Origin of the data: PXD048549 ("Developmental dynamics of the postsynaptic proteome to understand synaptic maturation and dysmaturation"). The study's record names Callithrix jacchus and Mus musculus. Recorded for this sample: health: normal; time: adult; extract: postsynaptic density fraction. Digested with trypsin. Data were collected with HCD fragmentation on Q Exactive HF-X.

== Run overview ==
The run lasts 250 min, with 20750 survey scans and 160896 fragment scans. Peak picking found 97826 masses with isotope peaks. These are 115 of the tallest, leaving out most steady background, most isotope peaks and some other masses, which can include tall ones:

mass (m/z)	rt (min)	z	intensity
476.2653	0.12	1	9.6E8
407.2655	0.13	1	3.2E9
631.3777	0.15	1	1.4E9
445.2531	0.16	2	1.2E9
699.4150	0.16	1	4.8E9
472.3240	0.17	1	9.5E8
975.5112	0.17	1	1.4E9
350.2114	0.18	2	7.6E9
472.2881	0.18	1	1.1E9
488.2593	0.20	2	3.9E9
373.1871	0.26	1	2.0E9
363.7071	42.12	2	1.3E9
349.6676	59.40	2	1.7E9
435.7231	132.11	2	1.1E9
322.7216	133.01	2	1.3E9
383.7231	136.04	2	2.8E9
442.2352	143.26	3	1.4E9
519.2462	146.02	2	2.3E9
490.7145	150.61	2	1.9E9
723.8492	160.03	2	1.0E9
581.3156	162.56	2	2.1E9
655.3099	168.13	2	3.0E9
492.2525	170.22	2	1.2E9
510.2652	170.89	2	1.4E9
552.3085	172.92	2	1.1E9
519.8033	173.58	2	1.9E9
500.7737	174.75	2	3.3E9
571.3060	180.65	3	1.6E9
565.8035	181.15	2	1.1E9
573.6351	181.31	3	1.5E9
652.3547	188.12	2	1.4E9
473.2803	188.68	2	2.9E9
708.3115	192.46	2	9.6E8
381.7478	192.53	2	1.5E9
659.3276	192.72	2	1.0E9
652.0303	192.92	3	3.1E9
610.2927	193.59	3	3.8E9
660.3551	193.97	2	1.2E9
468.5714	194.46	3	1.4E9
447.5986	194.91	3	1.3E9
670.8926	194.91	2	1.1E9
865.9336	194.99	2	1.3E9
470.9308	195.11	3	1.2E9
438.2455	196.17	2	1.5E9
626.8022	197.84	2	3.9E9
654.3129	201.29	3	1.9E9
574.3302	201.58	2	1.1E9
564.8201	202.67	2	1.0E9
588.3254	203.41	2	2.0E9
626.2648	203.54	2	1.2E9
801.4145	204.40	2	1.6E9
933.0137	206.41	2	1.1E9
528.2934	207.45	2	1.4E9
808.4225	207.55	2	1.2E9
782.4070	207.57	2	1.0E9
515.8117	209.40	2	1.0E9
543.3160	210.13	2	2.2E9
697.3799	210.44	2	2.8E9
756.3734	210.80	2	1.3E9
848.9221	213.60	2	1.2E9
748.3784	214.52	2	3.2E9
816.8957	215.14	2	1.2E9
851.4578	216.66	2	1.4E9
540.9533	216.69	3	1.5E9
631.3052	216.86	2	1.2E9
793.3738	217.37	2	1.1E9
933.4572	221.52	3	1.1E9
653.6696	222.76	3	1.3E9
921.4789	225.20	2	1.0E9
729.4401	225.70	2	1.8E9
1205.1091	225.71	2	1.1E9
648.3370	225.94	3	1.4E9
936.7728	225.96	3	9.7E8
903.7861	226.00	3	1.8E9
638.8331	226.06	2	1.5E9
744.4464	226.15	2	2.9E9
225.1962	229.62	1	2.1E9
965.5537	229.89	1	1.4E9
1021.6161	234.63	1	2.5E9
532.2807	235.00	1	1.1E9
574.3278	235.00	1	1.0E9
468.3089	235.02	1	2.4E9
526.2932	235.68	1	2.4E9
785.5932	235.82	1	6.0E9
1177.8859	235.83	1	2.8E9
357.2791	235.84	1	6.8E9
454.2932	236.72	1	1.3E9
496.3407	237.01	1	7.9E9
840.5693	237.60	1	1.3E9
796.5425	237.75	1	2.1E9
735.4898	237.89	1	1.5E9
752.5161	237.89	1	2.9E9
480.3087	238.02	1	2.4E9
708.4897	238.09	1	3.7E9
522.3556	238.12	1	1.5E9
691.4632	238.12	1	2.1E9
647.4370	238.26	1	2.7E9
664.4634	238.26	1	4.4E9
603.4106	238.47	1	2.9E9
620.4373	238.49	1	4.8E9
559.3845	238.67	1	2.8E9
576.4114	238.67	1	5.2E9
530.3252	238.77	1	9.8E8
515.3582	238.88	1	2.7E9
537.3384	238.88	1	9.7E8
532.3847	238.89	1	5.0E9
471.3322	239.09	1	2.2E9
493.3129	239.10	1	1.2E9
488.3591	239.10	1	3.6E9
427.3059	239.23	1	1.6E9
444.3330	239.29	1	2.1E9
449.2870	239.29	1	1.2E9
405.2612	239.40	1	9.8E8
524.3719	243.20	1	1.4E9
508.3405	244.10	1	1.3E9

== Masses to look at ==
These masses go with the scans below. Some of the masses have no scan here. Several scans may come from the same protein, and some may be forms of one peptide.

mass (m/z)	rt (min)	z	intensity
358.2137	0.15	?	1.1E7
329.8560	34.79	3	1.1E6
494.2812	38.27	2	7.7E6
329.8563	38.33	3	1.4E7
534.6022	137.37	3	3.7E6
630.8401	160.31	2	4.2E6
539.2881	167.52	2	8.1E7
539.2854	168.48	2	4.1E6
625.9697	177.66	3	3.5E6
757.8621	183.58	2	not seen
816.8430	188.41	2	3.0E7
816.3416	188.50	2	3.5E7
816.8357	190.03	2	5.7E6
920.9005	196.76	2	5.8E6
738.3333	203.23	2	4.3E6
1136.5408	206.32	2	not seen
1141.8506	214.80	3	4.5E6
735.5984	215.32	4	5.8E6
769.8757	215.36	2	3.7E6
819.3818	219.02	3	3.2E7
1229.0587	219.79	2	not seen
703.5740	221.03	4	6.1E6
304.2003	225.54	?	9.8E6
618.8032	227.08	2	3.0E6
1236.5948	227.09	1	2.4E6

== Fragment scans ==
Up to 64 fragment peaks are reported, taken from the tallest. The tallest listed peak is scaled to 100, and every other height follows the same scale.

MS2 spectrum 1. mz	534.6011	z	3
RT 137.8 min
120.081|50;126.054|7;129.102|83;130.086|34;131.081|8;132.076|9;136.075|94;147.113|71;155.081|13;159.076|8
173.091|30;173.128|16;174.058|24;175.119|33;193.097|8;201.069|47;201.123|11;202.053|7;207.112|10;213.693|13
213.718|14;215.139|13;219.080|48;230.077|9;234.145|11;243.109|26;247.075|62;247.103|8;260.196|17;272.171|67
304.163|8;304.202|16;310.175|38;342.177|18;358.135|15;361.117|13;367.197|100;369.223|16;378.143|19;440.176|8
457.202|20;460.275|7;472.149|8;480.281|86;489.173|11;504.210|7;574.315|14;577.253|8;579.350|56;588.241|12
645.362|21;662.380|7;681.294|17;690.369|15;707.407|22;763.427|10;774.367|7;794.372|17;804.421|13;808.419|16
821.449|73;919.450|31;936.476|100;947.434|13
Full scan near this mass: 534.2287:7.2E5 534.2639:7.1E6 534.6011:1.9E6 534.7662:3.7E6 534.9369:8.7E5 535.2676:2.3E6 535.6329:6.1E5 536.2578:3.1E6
Ions assigned: 147.11 (y1), 260.20 (y2), 460.28 (y4), 574.32 (y5), 645.36 (y6), 808.42 (y7), 681.29 (b7), 794.37 (b8), 129.10 (y1-H2O), 130.09 (y1-NH3), 173.09 (a2), 136.08 (immonium Y)
Putative peptide: AENTHGAIYANAELK
Reliability: 0.99
Alternatives: none in contention

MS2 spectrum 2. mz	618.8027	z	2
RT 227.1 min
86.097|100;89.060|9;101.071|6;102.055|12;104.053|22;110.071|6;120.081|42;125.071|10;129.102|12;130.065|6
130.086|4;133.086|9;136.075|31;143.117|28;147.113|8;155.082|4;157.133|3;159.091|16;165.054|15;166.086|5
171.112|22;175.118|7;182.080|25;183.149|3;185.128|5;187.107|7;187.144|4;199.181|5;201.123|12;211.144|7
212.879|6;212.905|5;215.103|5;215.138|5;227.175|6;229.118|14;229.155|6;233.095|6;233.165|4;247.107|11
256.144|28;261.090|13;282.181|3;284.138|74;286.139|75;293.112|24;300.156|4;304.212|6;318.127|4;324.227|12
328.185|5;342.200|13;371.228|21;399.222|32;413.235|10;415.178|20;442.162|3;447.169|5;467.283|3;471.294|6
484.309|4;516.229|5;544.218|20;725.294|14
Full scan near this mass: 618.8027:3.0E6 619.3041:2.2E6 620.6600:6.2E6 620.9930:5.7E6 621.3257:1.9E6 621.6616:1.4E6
Ions assigned: 182.08 (y1), 442.16 (y3), 725.29 (y5), 171.11 (b2), 286.14 (b3), 399.22 (b4), 293.11 (y2-H2O), 143.12 (a2), 371.23 (a4), 183.15 (IP-CO internal), 187.11 (VD-CO internal), 199.18 (LI-CO internal), 201.12 (DL-CO internal), 211.14 (IP internal), 215.10 (VD internal), 227.18 (LI internal), 229.12 (DL internal), 233.10 (ME-CO internal), 256.14 (PW-CO internal), 261.09 (ME internal), 284.14 (PW internal), 318.13 (WM internal), 324.23 (LIP internal), 328.19 (VDL internal), 342.20 (DLI internal), 415.18 (PWM internal), 447.17 (WME internal), 544.22 (PWME internal), 86.10 (immonium L/I), 102.06 (immonium E), 104.05 (immonium M), 136.08 (immonium Y), 159.09 (immonium W)
Putative peptide: AVDLIPWMEY
Reliability: 0.99
Alternatives: none in contention

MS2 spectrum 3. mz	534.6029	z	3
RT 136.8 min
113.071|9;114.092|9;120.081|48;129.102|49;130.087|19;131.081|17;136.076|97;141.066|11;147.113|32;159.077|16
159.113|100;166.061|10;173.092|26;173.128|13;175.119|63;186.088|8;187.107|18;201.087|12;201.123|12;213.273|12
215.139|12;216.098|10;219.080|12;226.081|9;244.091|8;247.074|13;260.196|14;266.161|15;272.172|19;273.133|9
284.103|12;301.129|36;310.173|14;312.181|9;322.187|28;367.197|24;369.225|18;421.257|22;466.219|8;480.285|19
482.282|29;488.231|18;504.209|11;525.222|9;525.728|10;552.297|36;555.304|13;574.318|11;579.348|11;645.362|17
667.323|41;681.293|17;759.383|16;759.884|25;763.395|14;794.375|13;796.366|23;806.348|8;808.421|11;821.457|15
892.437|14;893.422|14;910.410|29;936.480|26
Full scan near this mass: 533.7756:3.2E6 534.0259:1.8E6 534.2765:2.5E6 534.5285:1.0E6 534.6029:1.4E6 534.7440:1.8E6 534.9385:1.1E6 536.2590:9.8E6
The same precursor as scan 1. Shared peaks include scan 1's b7, b8, y1, y2, y5, y6 and y7.
Ions assigned: 147.11 (y1), 260.20 (y2), 574.32 (y5), 645.36 (y6), 808.42 (y7), 201.09 (b2), 681.29 (b7), 794.38 (b8), 129.10 (y1-H2O), 130.09 (y1-NH3), 173.09 (a2), 136.08 (immonium Y)
Putative peptide: AENTHGAIYANAELK
Reliability: 0.95
Alternatives: none in contention

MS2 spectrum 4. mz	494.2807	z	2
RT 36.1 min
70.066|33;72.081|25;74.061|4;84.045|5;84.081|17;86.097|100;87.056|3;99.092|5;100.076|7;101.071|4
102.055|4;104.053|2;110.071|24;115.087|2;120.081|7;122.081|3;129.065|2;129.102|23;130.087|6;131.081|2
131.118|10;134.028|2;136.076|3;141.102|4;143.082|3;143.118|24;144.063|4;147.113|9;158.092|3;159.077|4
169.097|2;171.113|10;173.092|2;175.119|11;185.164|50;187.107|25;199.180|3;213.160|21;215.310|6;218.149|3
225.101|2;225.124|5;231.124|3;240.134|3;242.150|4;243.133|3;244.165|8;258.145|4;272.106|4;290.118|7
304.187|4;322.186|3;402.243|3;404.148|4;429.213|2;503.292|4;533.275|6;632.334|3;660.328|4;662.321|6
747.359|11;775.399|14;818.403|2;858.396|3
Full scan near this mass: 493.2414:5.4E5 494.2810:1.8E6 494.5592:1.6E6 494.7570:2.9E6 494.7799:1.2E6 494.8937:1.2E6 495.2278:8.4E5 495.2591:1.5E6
Ions assigned: 147.11 (y1), 244.17 (y2), 533.28 (y4), 662.32 (y5), 775.40 (y6), 213.16 (b2), 129.10 (y1-H2O), 130.09 (y1-NH3), 185.16 (a2), 225.12 (IE-H2O internal), 243.13 (IE internal), 290.12 (C[Carboxymethyl]K internal), 404.15 (IEC[Carboxymethyl] internal), 70.07 (immonium P), 72.08 (immonium V), 84.05 (immonium E-H2O), 84.08 (immonium K-NH3), 86.10 (immonium L/I), 102.06 (immonium E)
Putative peptide: VIIEC[Carboxymethyl]KPK
Reliability: 0.99
Alternatives: none in contention

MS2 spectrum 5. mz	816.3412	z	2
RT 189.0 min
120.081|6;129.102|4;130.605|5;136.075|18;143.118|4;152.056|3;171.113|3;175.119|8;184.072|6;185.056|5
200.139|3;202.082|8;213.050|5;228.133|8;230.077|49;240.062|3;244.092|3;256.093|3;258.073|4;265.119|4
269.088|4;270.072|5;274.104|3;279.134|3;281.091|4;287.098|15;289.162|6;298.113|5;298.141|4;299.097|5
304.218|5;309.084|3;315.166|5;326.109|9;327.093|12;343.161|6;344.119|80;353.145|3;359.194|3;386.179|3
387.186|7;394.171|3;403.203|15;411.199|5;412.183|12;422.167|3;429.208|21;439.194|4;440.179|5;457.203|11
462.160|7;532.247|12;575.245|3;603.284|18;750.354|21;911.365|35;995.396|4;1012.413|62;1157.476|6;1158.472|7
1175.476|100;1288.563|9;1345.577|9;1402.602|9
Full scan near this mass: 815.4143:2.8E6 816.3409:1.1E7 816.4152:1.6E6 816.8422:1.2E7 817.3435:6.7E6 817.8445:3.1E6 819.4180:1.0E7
Ions assigned: 175.12 (y1), 289.16 (y2), 403.20 (y3), 532.25 (y4), 603.28 (y5), 750.35 (y6), 911.37 (y7), 1012.41 (y8), 1175.48 (y9), 1288.56 (y10), 1345.58 (y11), 1402.60 (y12), 230.08 (b2), 287.10 (b3), 344.12 (b4), 457.20 (b5), 386.18 (y3-NH3), 995.40 (y8-NH3), 1157.48 (y9-H2O), 213.05 (b2-NH3), 269.09 (b3-H2O), 270.07 (b3-NH3), 326.11 (b4-H2O), 327.09 (b4-NH3), 439.19 (b5-H2O), 440.18 (b5-NH3), 202.08 (a2), 429.21 (a5), 143.12 (GI-CO internal), 171.11 (GI internal), 228.13 (GGI internal), 244.09 (EN internal), 265.12 (YT internal), 343.16 (DGGI internal), 120.08 (immonium F), 136.08 (immonium Y), 1158.47 (y9-H2O iso1)
Putative peptide: NDGGIYTC[Carboxymethyl]FAENNR
Reliability: 0.99
Alternatives: none in contention

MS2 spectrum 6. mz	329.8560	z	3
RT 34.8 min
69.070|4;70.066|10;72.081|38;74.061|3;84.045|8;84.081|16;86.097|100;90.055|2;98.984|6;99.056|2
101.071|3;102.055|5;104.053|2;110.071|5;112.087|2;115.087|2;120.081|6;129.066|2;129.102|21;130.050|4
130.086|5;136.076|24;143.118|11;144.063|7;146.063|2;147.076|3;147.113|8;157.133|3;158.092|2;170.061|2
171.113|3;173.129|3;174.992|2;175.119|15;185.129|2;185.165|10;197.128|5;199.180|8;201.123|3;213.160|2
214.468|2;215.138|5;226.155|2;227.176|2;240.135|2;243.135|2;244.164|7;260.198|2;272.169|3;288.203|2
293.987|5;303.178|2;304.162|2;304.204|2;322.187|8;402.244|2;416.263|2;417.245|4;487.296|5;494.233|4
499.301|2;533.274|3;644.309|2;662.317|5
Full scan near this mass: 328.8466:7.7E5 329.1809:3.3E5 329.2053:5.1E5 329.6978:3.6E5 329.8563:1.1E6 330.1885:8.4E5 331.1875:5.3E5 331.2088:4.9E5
Same neutral mass as scan 4, in a different charge state. Shared peaks include scan 4's b2, y1, y2, y4 and y5.
Ions assigned: 147.11 (y1), 74.06 (y1 2+), 244.16 (y2), 533.27 (y4), 662.32 (y5), 213.16 (b2), 129.10 (y1-H2O), 130.09 (y1-NH3), 226.16 (y2-H2O), 644.31 (y5-H2O), 185.17 (a2), 199.18 (II-CO internal), 215.14 (IE-CO internal), 227.18 (II internal), 243.14 (IE internal), 70.07 (immonium P), 72.08 (immonium V), 84.05 (immonium E-H2O), 84.08 (immonium K-NH3), 86.10 (immonium L/I), 102.06 (immonium E)
Putative peptide: VIIEC[Carboxymethyl]KPK
Reliability: 0.95
Alternatives: none in contention

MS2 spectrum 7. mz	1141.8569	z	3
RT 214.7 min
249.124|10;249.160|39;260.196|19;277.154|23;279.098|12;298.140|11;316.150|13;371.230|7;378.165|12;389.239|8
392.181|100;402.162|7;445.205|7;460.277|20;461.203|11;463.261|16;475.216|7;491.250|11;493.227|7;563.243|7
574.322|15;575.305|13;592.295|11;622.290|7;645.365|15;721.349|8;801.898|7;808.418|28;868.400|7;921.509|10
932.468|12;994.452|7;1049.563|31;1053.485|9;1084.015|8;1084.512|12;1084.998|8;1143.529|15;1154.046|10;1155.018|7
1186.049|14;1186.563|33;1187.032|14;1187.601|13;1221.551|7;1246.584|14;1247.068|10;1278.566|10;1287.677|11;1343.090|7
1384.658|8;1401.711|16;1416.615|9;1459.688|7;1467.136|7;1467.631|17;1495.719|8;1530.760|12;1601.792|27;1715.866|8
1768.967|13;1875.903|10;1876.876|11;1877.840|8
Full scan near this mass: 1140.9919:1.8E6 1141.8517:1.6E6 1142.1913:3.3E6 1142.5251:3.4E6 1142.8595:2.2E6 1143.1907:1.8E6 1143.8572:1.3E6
Relative to scan 3, the neutral mass is about 1821.76 Da heavier. Recurring here: scan 3's y2, y5, y6 and y7.
Ions assigned: 260.20 (y2), 389.24 (y3), 460.28 (y4), 574.32 (y5), 645.37 (y6), 808.42 (y7), 921.51 (y8), 1049.56 (y10), 1287.68 (y12), 1401.71 (y13), 1530.76 (y14), 1601.79 (y15), 1875.90 (y17), 1084.02 (y19 2+), 1186.05 (y21 2+), 1221.55 (y22 2+), 1278.57 (y23 2+), 1343.09 (y24 2+), 1416.62 (y25 2+), 1467.14 (y26 2+), 277.15 (b2), 392.18 (b3), 491.25 (b4), 592.30 (b5), 868.40 (b7), 1053.49 (b9), 371.23 (y3-H2O), 1384.66 (y13-NH3), 1154.05 (y21-CH4SO 2+), 1246.58 (y23-CH4SO 2+), 721.35 (b6-H2O), 249.16 (a2), 249.12 (TF internal), 279.10 (YD internal), 298.14 (DVT-H2O internal), 316.15 (DVT internal), 378.17 (YDV internal), 1084.51 (y19 2+ iso1), 1467.63 (y26 2+ iso1)
Putative peptide: LYDVTFENAGM[Oxidation]YQC[Carboxymethyl]IAENTHGAIYANAELK
Reliability: 0.99
Alternatives: none in contention

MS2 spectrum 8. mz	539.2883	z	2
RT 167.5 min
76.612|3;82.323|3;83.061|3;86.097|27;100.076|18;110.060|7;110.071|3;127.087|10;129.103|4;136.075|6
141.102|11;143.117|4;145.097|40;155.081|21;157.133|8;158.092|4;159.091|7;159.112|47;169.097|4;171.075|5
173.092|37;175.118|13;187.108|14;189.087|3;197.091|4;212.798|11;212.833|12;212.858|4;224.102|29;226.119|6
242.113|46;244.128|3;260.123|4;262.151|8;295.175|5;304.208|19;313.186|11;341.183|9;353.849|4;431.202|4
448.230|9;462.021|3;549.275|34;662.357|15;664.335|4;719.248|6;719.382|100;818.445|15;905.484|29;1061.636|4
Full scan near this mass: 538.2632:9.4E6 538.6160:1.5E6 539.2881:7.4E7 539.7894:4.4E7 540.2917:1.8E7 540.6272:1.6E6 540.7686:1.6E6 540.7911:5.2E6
Ions assigned: 175.12 (y1), 262.15 (y2), 448.23 (y3), 549.28 (y4), 662.36 (y5), 719.38 (y6), 818.45 (y7), 905.48 (y8), 173.09 (b2), 260.12 (b3), 158.09 (y1-NH3), 431.20 (y3-NH3), 155.08 (b2-H2O), 242.11 (b3-H2O), 341.18 (b4-H2O), 145.10 (a2), 159.11 (SV-CO internal), 169.10 (SV-H2O internal), 171.08 (TS-H2O internal), 187.11 (SV internal), 189.09 (TS internal), 226.12 (SVG-H2O internal), 244.13 (SVG internal), 86.10 (immonium L/I), 159.09 (immonium W)
Putative peptide: ATSVGLTWSR
Reliability: 0.99
Alternatives: none in contention

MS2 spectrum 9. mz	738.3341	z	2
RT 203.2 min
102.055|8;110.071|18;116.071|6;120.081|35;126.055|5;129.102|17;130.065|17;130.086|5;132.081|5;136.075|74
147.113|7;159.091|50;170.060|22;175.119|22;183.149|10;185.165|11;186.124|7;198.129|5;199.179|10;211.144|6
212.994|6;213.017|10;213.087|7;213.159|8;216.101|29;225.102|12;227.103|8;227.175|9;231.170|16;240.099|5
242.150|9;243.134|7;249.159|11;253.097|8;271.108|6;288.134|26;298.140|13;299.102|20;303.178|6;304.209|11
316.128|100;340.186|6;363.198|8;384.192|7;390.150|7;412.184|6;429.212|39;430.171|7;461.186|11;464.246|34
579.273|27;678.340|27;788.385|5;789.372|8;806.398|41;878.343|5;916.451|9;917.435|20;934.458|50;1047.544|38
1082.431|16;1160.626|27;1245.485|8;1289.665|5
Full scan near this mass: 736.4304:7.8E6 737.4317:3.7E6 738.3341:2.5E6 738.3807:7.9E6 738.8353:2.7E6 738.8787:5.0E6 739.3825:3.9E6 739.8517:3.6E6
Ions assigned: 231.17 (y2), 430.17 (b3), 878.34 (b7), 1082.43 (b9), 1245.49 (b10), 213.16 (y2-H2O), 102.06 (a1), 110.07 (immonium H), 120.08 (immonium F), 136.08 (immonium Y)
Putative peptide: EYHYGNNFGYIV
Reliability: 0.50
Alternatives: none in contention

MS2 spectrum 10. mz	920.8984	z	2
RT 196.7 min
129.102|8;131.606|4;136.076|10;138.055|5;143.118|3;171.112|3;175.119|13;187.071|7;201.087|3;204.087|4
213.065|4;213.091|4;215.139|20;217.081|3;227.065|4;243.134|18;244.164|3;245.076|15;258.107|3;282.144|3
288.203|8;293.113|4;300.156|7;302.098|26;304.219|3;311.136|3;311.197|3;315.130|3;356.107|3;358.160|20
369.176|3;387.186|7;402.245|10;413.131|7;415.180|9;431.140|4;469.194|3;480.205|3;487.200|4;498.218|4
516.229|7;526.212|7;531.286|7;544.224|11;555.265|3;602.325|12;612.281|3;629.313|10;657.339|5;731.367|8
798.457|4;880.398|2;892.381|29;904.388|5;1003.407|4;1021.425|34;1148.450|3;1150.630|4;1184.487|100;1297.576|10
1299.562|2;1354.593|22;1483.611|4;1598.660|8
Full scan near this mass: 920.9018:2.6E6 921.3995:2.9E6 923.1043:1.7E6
Ions assigned: 175.12 (y1), 288.20 (y2), 402.25 (y3), 531.29 (y4), 602.33 (y5), 731.37 (y6), 892.38 (y7), 1021.43 (y8), 1184.49 (y9), 1297.58 (y10), 1354.59 (y11), 1598.66 (y13), 243.13 (b2), 358.16 (b3), 487.20 (b4), 544.22 (b5), 1003.41 (y8-H2O), 469.19 (b4-H2O), 526.21 (b5-H2O), 215.14 (a2), 516.23 (a5), 143.12 (GL-CO internal), 171.11 (GL internal), 187.07 (EG internal), 201.09 (EA internal), 217.08 (ED-CO internal), 227.07 (ED-H2O internal), 245.08 (ED internal), 282.14 (EGL-H2O internal), 293.11 (YE internal), 300.16 (EGL internal), 302.10 (DEG internal), 315.13 (AEN internal), 415.18 (DEGL internal), 431.14 (EDEG internal), 136.08 (immonium Y)
Putative peptide: LEDEGLYEC[Carboxymethyl]EAENIR
Reliability: 0.50
Alternatives: LEDEGIYEC[Carboxymethyl]EAENIR (prob. 0.50)

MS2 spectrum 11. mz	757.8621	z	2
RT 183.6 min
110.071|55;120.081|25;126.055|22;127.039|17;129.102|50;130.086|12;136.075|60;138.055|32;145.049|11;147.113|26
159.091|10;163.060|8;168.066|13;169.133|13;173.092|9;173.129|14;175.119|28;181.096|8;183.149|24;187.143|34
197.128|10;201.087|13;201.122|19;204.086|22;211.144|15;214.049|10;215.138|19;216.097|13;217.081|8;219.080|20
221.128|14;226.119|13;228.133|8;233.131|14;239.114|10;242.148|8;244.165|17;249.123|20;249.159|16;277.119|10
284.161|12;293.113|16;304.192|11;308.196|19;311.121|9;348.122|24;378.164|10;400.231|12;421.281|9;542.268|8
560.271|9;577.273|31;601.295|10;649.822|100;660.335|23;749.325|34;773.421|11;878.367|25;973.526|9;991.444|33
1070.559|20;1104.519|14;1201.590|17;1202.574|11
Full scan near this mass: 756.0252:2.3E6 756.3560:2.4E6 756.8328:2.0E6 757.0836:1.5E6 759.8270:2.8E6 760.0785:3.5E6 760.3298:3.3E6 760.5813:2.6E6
Ions assigned: 175.12 (y1), 577.27 (y5), 749.33 (y7), 878.37 (y8), 991.44 (y9), 1104.52 (y10), 1201.59 (y11), 601.30 (y11 2+), 649.82 (y12 2+), 217.08 (b2), 308.20 (PPI internal), 421.28 (PPII internal)
Putative peptide: TDPPIIEGN[Deamidated]MEAAR
Reliability: 0.98
Alternatives: none in contention

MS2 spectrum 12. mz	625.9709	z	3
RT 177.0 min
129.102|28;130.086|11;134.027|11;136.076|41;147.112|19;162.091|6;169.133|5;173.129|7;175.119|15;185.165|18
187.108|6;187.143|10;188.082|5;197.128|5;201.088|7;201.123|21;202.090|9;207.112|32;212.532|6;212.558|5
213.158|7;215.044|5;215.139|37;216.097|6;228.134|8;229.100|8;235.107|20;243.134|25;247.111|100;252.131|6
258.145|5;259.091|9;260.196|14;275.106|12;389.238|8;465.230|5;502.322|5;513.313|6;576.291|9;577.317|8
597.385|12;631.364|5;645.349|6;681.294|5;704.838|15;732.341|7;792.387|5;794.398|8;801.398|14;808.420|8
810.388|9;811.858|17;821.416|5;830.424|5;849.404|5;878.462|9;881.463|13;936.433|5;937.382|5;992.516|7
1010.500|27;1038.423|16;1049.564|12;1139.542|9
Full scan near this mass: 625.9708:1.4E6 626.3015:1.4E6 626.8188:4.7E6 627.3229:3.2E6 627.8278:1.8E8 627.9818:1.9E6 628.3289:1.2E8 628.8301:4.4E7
Relative to scan 3, this peptide measures about 274.10 Da heavier. The peaks in common include that scan's y1, y2, y6 and y7.
Ions assigned: 147.11 (y1), 260.20 (y2), 389.24 (y3), 645.35 (y6), 808.42 (y7), 1049.56 (y10), 801.40 (y15 2+), 275.11 (b2), 129.10 (y1-H2O), 130.09 (y1-NH3), 792.39 (y15-H2O 2+), 937.38 (b9-H2O), 134.03 (a1), 247.11 (a2), 136.08 (immonium Y)
Putative peptide: C[Carboxymethyl]IAENTHGAIYANAELK
Reliability: 0.90
Alternatives: none in contention

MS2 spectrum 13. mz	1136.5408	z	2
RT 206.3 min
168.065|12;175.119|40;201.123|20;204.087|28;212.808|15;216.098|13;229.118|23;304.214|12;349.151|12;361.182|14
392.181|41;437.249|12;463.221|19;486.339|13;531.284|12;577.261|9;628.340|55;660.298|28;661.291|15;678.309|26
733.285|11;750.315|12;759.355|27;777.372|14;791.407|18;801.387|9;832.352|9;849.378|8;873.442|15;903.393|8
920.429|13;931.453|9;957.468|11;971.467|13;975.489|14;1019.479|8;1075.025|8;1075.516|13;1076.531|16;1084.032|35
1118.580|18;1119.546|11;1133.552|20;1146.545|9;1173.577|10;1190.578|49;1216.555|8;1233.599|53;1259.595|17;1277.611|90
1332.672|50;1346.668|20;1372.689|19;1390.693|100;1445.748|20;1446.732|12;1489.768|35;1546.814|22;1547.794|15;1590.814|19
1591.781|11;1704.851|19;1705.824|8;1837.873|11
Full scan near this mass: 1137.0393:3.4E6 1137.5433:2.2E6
Ions assigned: 175.12 (y1), 486.34 (y4), 1118.58 (y11), 1233.60 (y12), 1332.67 (y13), 1445.75 (y14), 1546.81 (y15), 873.44 (y17 2+)
Putative peptide: YTC[Carboxymethyl]TAQTIVDNSSASADLVVR
Reliability: 0.90
Alternatives: none in contention

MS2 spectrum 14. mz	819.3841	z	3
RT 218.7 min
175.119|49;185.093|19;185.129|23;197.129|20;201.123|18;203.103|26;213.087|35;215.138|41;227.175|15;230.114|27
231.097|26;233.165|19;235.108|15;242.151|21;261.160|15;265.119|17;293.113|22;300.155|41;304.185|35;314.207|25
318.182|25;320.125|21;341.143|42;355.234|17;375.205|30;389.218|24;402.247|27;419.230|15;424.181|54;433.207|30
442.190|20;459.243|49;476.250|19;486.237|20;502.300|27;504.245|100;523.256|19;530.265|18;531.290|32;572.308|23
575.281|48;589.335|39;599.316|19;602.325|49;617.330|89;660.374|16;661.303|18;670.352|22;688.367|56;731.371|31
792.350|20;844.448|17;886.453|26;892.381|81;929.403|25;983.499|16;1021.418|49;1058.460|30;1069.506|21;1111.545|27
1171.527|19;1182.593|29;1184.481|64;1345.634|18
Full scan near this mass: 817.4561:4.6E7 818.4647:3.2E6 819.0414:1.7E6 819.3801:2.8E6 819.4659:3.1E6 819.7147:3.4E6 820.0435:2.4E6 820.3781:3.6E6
Ions assigned: 175.12 (y1), 402.25 (y3), 531.29 (y4), 602.33 (y5), 731.37 (y6), 892.38 (y7), 1021.42 (y8), 1184.48 (y9), 261.16 (b2), 375.21 (b3), 599.32 (b5-NH3), 233.17 (a2), 300.16 (EGL internal), 355.23 (IQL internal)
Putative peptide: IFNIQLEDEGLYEC[Carboxymethyl]EAENIR
Reliability: 0.50
Alternatives: IFNIQLEDEGIYEC[Carboxymethyl]EAENIR (prob. 0.50)

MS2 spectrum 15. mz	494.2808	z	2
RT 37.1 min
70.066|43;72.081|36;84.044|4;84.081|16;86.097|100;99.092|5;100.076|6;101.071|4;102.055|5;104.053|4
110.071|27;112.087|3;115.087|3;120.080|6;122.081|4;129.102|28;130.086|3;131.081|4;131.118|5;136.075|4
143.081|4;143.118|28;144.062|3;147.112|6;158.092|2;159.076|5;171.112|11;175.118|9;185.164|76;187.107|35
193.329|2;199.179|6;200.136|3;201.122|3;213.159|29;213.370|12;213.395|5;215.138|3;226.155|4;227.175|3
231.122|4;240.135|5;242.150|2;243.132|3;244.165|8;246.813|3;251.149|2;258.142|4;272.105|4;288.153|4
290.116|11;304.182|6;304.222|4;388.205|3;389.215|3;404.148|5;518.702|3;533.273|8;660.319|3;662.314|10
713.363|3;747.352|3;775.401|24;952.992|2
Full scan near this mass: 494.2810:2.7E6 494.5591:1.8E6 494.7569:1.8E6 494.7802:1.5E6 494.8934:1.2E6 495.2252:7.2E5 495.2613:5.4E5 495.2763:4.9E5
The same precursor as scan 4. The peaks in common include that scan's b2, y1, y2, y4, y5 and y6.
Ions assigned: 147.11 (y1), 244.17 (y2), 533.27 (y4), 662.31 (y5), 775.40 (y6), 388.21 (y6 2+), 213.16 (b2), 129.10 (y1-H2O), 130.09 (y1-NH3), 226.16 (y2-H2O), 185.16 (a2), 199.18 (II-CO internal), 215.14 (IE-CO internal), 227.18 (II internal), 243.13 (IE internal), 290.12 (C[Carboxymethyl]K internal), 404.15 (IEC[Carboxymethyl] internal), 70.07 (immonium P), 72.08 (immonium V), 84.04 (immonium E-H2O), 84.08 (immonium K-NH3), 86.10 (immonium L/I), 102.06 (immonium E)
Putative peptide: VIIEC[Carboxymethyl]KPK
Reliability: 0.98
Alternatives: none in contention

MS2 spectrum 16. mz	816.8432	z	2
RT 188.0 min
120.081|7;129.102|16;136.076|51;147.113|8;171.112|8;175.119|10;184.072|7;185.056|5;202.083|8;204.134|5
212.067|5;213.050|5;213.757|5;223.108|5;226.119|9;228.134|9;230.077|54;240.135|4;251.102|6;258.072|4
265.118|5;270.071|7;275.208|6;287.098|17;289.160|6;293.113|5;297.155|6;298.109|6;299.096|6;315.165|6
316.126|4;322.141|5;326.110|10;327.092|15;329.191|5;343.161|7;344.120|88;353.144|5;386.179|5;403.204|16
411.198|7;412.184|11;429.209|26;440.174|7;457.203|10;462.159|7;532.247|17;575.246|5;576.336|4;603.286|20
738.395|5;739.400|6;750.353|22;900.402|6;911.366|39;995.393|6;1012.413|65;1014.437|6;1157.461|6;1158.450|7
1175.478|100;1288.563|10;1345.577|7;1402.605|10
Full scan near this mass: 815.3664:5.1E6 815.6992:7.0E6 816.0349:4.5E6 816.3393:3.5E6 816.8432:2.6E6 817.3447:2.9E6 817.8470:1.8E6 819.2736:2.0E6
Ions assigned: 175.12 (y1), 289.16 (y2), 403.20 (y3), 532.25 (y4), 603.29 (y5), 750.35 (y6), 911.37 (y7), 1012.41 (y8), 1175.48 (y9), 1288.56 (y10), 1345.58 (y11), 1402.61 (y12), 230.08 (b2), 287.10 (b3), 344.12 (b4), 457.20 (b5), 386.18 (y3-NH3), 995.39 (y8-NH3), 1157.46 (y9-H2O), 1158.45 (y9-NH3), 212.07 (b2-H2O), 213.05 (b2-NH3), 270.07 (b3-NH3), 326.11 (b4-H2O), 327.09 (b4-NH3), 440.17 (b5-NH3), 202.08 (a2), 316.13 (a4), 429.21 (a5), 171.11 (GI internal), 228.13 (GGI internal), 265.12 (YT internal), 343.16 (DGGI internal), 120.08 (immonium F), 136.08 (immonium Y)
Putative peptide: NDGGIYTC[Carboxymethyl]FAENNR selected as M+1
Reliability: 0.99
Alternatives: none in contention

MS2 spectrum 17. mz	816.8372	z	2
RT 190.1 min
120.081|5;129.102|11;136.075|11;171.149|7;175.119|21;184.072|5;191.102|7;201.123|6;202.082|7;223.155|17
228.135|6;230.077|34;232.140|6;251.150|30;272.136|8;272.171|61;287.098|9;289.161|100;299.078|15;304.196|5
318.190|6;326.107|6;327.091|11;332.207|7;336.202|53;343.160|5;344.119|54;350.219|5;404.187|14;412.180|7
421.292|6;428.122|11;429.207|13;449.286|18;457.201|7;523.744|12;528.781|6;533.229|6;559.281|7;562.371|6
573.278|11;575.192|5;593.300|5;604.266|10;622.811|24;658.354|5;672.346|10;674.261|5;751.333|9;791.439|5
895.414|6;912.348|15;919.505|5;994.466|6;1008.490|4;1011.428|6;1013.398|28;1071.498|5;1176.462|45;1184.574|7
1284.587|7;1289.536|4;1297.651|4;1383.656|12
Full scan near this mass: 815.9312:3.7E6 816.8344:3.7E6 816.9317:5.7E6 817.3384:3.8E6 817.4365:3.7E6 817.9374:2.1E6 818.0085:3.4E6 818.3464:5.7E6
Relative to scan 5, this peptide measures about 0.99 Da heavier. Recurring here: scan 5's b2, b3, b4, b5, y1 and y2. Moved by the same mass: scan 5's y3 to 404.19, y4 to 533.23, y5 to 604.27, y6 to 751.33, y7 to 912.35.
Ions assigned: 175.12 (y1), 289.16 (y2), 404.19 (y3), 533.23 (y4), 604.27 (y5), 751.33 (y6), 912.35 (y7), 1013.40 (y8), 1176.46 (y9), 1289.54 (y10), 230.08 (b2), 287.10 (b3), 344.12 (b4), 457.20 (b5), 272.14 (y2-NH3), 326.11 (b4-H2O), 327.09 (b4-NH3), 202.08 (a2), 429.21 (a5), 228.14 (GGI internal), 343.16 (DGGI internal), 120.08 (immonium F), 136.08 (immonium Y)
Putative peptide: NDGGIYTC[Carboxymethyl]FAEN[Deamidated]NR
Reliability: 0.98
Alternatives: none in contention

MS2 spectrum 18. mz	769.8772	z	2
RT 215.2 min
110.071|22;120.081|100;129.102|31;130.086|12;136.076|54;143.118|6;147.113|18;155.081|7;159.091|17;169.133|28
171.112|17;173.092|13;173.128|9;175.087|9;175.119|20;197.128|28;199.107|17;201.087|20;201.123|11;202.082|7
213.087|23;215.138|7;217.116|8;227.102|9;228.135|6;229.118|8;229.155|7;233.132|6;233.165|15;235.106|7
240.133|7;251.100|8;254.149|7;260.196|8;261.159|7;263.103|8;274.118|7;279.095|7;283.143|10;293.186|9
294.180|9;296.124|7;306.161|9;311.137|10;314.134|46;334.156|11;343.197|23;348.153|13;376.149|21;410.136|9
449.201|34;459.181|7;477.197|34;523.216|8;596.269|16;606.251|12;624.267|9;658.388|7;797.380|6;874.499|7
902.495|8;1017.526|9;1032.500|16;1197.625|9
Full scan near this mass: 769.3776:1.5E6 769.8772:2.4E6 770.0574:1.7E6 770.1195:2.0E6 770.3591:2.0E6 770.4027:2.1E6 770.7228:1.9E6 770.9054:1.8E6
Ions assigned: 147.11 (y1), 260.20 (y2), 199.11 (b2), 314.13 (b3), 129.10 (y1-H2O), 130.09 (y1-NH3), 296.12 (b3-H2O), 171.11 (a2)
Putative peptide: PTDPDDPLADQNIK
Reliability: 0.15
Alternatives: N[Deamidated]FM[Oxidation]LDSNGELLIR (prob. 0.05); NFM[Oxidation]LDSN[Deamidated]GELLIR (prob. 0.05)

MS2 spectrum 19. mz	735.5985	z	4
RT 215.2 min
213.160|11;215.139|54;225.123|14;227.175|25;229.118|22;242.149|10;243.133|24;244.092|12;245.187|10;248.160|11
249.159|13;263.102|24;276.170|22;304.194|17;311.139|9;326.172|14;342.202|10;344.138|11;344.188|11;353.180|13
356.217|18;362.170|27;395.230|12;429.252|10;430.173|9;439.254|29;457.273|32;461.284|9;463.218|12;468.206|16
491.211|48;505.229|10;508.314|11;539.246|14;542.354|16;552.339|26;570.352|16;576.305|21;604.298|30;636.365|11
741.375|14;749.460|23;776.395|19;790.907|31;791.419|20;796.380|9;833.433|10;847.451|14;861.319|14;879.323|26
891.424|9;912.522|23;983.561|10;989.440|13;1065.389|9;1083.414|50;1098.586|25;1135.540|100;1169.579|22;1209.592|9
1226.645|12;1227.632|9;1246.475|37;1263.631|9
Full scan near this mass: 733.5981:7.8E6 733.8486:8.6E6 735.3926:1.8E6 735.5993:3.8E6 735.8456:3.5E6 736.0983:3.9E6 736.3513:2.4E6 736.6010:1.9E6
Ions assigned: 461.28 (y3), 776.40 (y6), 891.42 (y7), 1135.54 (y9), 1263.63 (y10), 741.38 (y12 2+), 790.91 (y13 2+), 847.45 (y14 2+), 430.17 (b3), 879.32 (b7), 1083.41 (b9), 1246.48 (b10), 861.32 (b7-H2O), 1065.39 (b9-H2O)
Putative peptide: EYHYGNN[Deamidated]FGYIVAFKPFDGEEWKK
Reliability: 0.50
Alternatives: EYHYGN[Deamidated]NFGYIVAFKPFDGEEWKK (prob. 0.35)

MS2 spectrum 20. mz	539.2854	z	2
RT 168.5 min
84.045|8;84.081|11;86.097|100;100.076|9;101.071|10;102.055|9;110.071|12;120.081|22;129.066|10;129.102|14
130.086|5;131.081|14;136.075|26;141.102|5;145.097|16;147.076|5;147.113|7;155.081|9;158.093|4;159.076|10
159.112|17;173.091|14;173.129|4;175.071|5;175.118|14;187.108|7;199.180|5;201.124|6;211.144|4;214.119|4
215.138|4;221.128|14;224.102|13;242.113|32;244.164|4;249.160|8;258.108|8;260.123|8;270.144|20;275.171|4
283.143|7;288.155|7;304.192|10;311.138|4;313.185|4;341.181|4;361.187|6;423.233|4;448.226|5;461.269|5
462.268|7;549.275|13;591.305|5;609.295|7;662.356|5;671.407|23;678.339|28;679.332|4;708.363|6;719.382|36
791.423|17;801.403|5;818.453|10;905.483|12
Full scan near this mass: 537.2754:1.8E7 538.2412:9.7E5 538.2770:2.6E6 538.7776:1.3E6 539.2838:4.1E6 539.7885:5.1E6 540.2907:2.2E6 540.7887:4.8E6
The same precursor as scan 8. The peaks in common include scan 8's b3, y1, y3, y4, y5, y6, y7 and y8.
Ions assigned: 175.12 (y1), 448.23 (y3), 549.28 (y4), 662.36 (y5), 719.38 (y6), 818.45 (y7), 905.48 (y8), 173.09 (b2), 260.12 (b3), 158.09 (y1-NH3), 155.08 (b2-H2O), 242.11 (b3-H2O), 341.18 (b4-H2O), 145.10 (a2), 270.14 (TSV-H2O internal), 288.16 (TSV internal), 86.10 (immonium L/I)
Putative peptide: ATSVGLTWSR
Reliability: 0.90
Alternatives: none in contention

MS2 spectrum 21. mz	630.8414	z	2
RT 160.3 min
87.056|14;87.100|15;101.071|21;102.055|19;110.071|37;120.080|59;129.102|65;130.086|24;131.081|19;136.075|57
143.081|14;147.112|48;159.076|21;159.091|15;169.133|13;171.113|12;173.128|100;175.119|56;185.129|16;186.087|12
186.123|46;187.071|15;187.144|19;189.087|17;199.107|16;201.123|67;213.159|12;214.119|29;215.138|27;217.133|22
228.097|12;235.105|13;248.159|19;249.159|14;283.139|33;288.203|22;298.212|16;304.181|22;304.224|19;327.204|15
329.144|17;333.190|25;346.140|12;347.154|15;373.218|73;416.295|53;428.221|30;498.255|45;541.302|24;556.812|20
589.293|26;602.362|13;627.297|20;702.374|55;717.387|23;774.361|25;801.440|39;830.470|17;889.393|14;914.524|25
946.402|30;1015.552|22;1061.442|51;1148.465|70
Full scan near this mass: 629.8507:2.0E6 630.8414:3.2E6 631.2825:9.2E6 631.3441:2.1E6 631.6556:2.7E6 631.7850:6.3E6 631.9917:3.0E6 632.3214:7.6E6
Ions assigned: 175.12 (y1), 373.22 (y3), 589.29 (y5), 702.37 (y6), 801.44 (y7), 914.52 (y8), 189.09 (b2), 347.15 (b4), 228.10 (b3-H2O), 329.14 (b4-H2O), 541.30 (b6-H2O)
Putative peptide: STGTLVITDPTR
Reliability: 0.99
Alternatives: none in contention

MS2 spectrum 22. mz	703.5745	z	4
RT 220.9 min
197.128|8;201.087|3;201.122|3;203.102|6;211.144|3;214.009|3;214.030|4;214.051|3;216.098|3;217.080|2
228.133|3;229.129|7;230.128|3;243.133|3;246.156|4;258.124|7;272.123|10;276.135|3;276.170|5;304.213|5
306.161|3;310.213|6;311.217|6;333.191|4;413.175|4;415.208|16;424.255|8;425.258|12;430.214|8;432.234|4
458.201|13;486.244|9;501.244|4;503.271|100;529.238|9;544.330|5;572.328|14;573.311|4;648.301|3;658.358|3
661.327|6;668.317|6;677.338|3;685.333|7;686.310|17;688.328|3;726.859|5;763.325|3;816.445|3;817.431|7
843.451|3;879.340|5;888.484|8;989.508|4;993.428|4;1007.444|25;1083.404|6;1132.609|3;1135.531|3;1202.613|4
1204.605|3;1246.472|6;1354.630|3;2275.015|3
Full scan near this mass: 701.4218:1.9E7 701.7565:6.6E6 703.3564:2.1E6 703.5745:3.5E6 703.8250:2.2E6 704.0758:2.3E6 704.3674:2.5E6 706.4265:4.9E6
Ions assigned: 333.19 (y2), 648.30 (y5), 763.33 (y6), 1007.44 (y8), 1135.53 (y9), 677.34 (y11 2+), 726.86 (y12 2+), 879.34 (b7), 1083.40 (b9), 1246.47 (b10), 668.32 (y11-H2O 2+)
Putative peptide: EYHYGN[Deamidated]NFGYIVAFKPFDGEEWK
Reliability: 0.40
Alternatives: EYHYGNN[Deamidated]FGYIVAFKPFDGEEWK (prob. 0.40)

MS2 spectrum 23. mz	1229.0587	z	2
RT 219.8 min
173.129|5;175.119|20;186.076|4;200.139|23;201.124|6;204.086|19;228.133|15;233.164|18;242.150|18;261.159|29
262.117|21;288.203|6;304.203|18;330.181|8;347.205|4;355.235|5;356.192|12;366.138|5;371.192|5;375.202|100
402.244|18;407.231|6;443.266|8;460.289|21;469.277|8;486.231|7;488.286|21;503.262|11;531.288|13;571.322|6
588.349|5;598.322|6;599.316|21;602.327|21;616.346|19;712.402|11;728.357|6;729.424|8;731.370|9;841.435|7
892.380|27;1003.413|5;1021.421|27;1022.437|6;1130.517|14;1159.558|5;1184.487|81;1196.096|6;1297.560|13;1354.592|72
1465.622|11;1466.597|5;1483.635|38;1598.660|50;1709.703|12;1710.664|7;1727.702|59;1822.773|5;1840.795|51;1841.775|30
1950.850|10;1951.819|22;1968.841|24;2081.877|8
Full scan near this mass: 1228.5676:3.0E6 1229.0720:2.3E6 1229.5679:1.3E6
Ions assigned: 175.12 (y1), 288.20 (y2), 402.24 (y3), 531.29 (y4), 602.33 (y5), 731.37 (y6), 892.38 (y7), 1021.42 (y8), 1184.49 (y9), 1297.56 (y10), 1354.59 (y11), 1483.64 (y12), 1598.66 (y13), 1727.70 (y14), 1840.80 (y15), 1968.84 (y16), 261.16 (b2), 375.20 (b3), 488.29 (b4), 616.35 (b5), 729.42 (b6), 1159.56 (b10), 1003.41 (y8-H2O), 1465.62 (y12-H2O), 1466.60 (y12-NH3), 1709.70 (y14-H2O), 1710.66 (y14-NH3), 1822.77 (y15-H2O), 1950.85 (y16-H2O), 1951.82 (y16-NH3), 599.32 (b5-NH3), 712.40 (b6-NH3), 841.44 (b7-NH3), 233.16 (a2), 347.21 (a3), 460.29 (a4), 588.35 (a5), 200.14 (NI-CO internal), 228.13 (NI internal), 242.15 (IQ internal), 262.12 (FN internal), 355.24 (IQL internal), 356.19 (NIQ internal), 371.19 (QLE internal), 469.28 (NIQL internal), 503.26 (FNIQ internal)
Putative peptide: IFNIQLEDEGLYEC[Carboxymethyl]EAENIR selected as M+1
Reliability: 0.45
Alternatives: IFNIQLEDEGIYEC[Carboxymethyl]EAENIR selected as M+1 (prob. 0.45)

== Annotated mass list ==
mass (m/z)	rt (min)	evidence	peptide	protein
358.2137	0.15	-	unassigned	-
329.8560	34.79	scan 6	VIIEC[Carboxymethyl]KPK	CNTN1
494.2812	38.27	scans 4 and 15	VIIEC[Carboxymethyl]KPK	CNTN1
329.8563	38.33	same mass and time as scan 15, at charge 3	VIIEC[Carboxymethyl]KPK	CNTN1
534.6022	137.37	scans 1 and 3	AENTHGAIYANAELK	CNTN1
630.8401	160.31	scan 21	STGTLVITDPTR	CNTN1
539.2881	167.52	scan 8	ATSVGLTWSR	CNTN1
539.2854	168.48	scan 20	ATSVGLTWSR	CNTN1
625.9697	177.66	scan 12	C[Carboxymethyl]IAENTHGAIYANAELK	CNTN1
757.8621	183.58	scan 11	TDPPIIEGN[Deamidated]MEAAR	CNTN1
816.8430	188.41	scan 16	NDGGIYTC[Carboxymethyl]FAENNR selected as M+1	CNTN1
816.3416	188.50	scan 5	NDGGIYTC[Carboxymethyl]FAENNR	CNTN1
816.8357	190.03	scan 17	NDGGIYTC[Carboxymethyl]FAEN[Deamidated]NR	CNTN1
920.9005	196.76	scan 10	LEDEGLYEC[Carboxymethyl]EAENIR (I or L uncertain)	CNTN1
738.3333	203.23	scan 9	EYHYGNNFGYIV (only a guess)	CNTN1, if the peptide is right
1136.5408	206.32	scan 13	YTC[Carboxymethyl]TAQTIVDNSSASADLVVR	CNTN1
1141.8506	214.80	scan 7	LYDVTFENAGM[Oxidation]YQC[Carboxymethyl]IAENTHGAIYANAELK	CNTN1
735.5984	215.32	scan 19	EYHYGNN[Deamidated]FGYIVAFKPFDGEEWKK (site uncertain)	CNTN1
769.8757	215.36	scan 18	PTDPDDPLADQNIK (only a guess)	-
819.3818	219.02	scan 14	IFNIQLEDEGLYEC[Carboxymethyl]EAENIR (I or L uncertain)	CNTN1
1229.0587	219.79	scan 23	IFNIQLEDEGLYEC[Carboxymethyl]EAENIR selected as M+1 (I or L uncertain)	CNTN1
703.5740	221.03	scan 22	EYHYGN[Deamidated]NFGYIVAFKPFDGEEWK (site uncertain)	CNTN1
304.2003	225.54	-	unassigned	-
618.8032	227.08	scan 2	AVDLIPWMEY	CNTN1
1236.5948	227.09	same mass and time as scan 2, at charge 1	AVDLIPWMEY	CNTN1

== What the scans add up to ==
- Scans 1, 2, 3, 4, 5, 6, 7, 8, 10, 11, 12, 13, 14, 15, 16, 17, 19, 20, 21, 22 and 23: 14 peptides of Contactin-1 (CNTN1, U3BT82). These scans cover residues 297-316, 378-407, 432-439, 477-490, 495-506, 581-601, 617-626, 654-677 and 733-756 of its 1018 residues. Scan 9 may belong here too.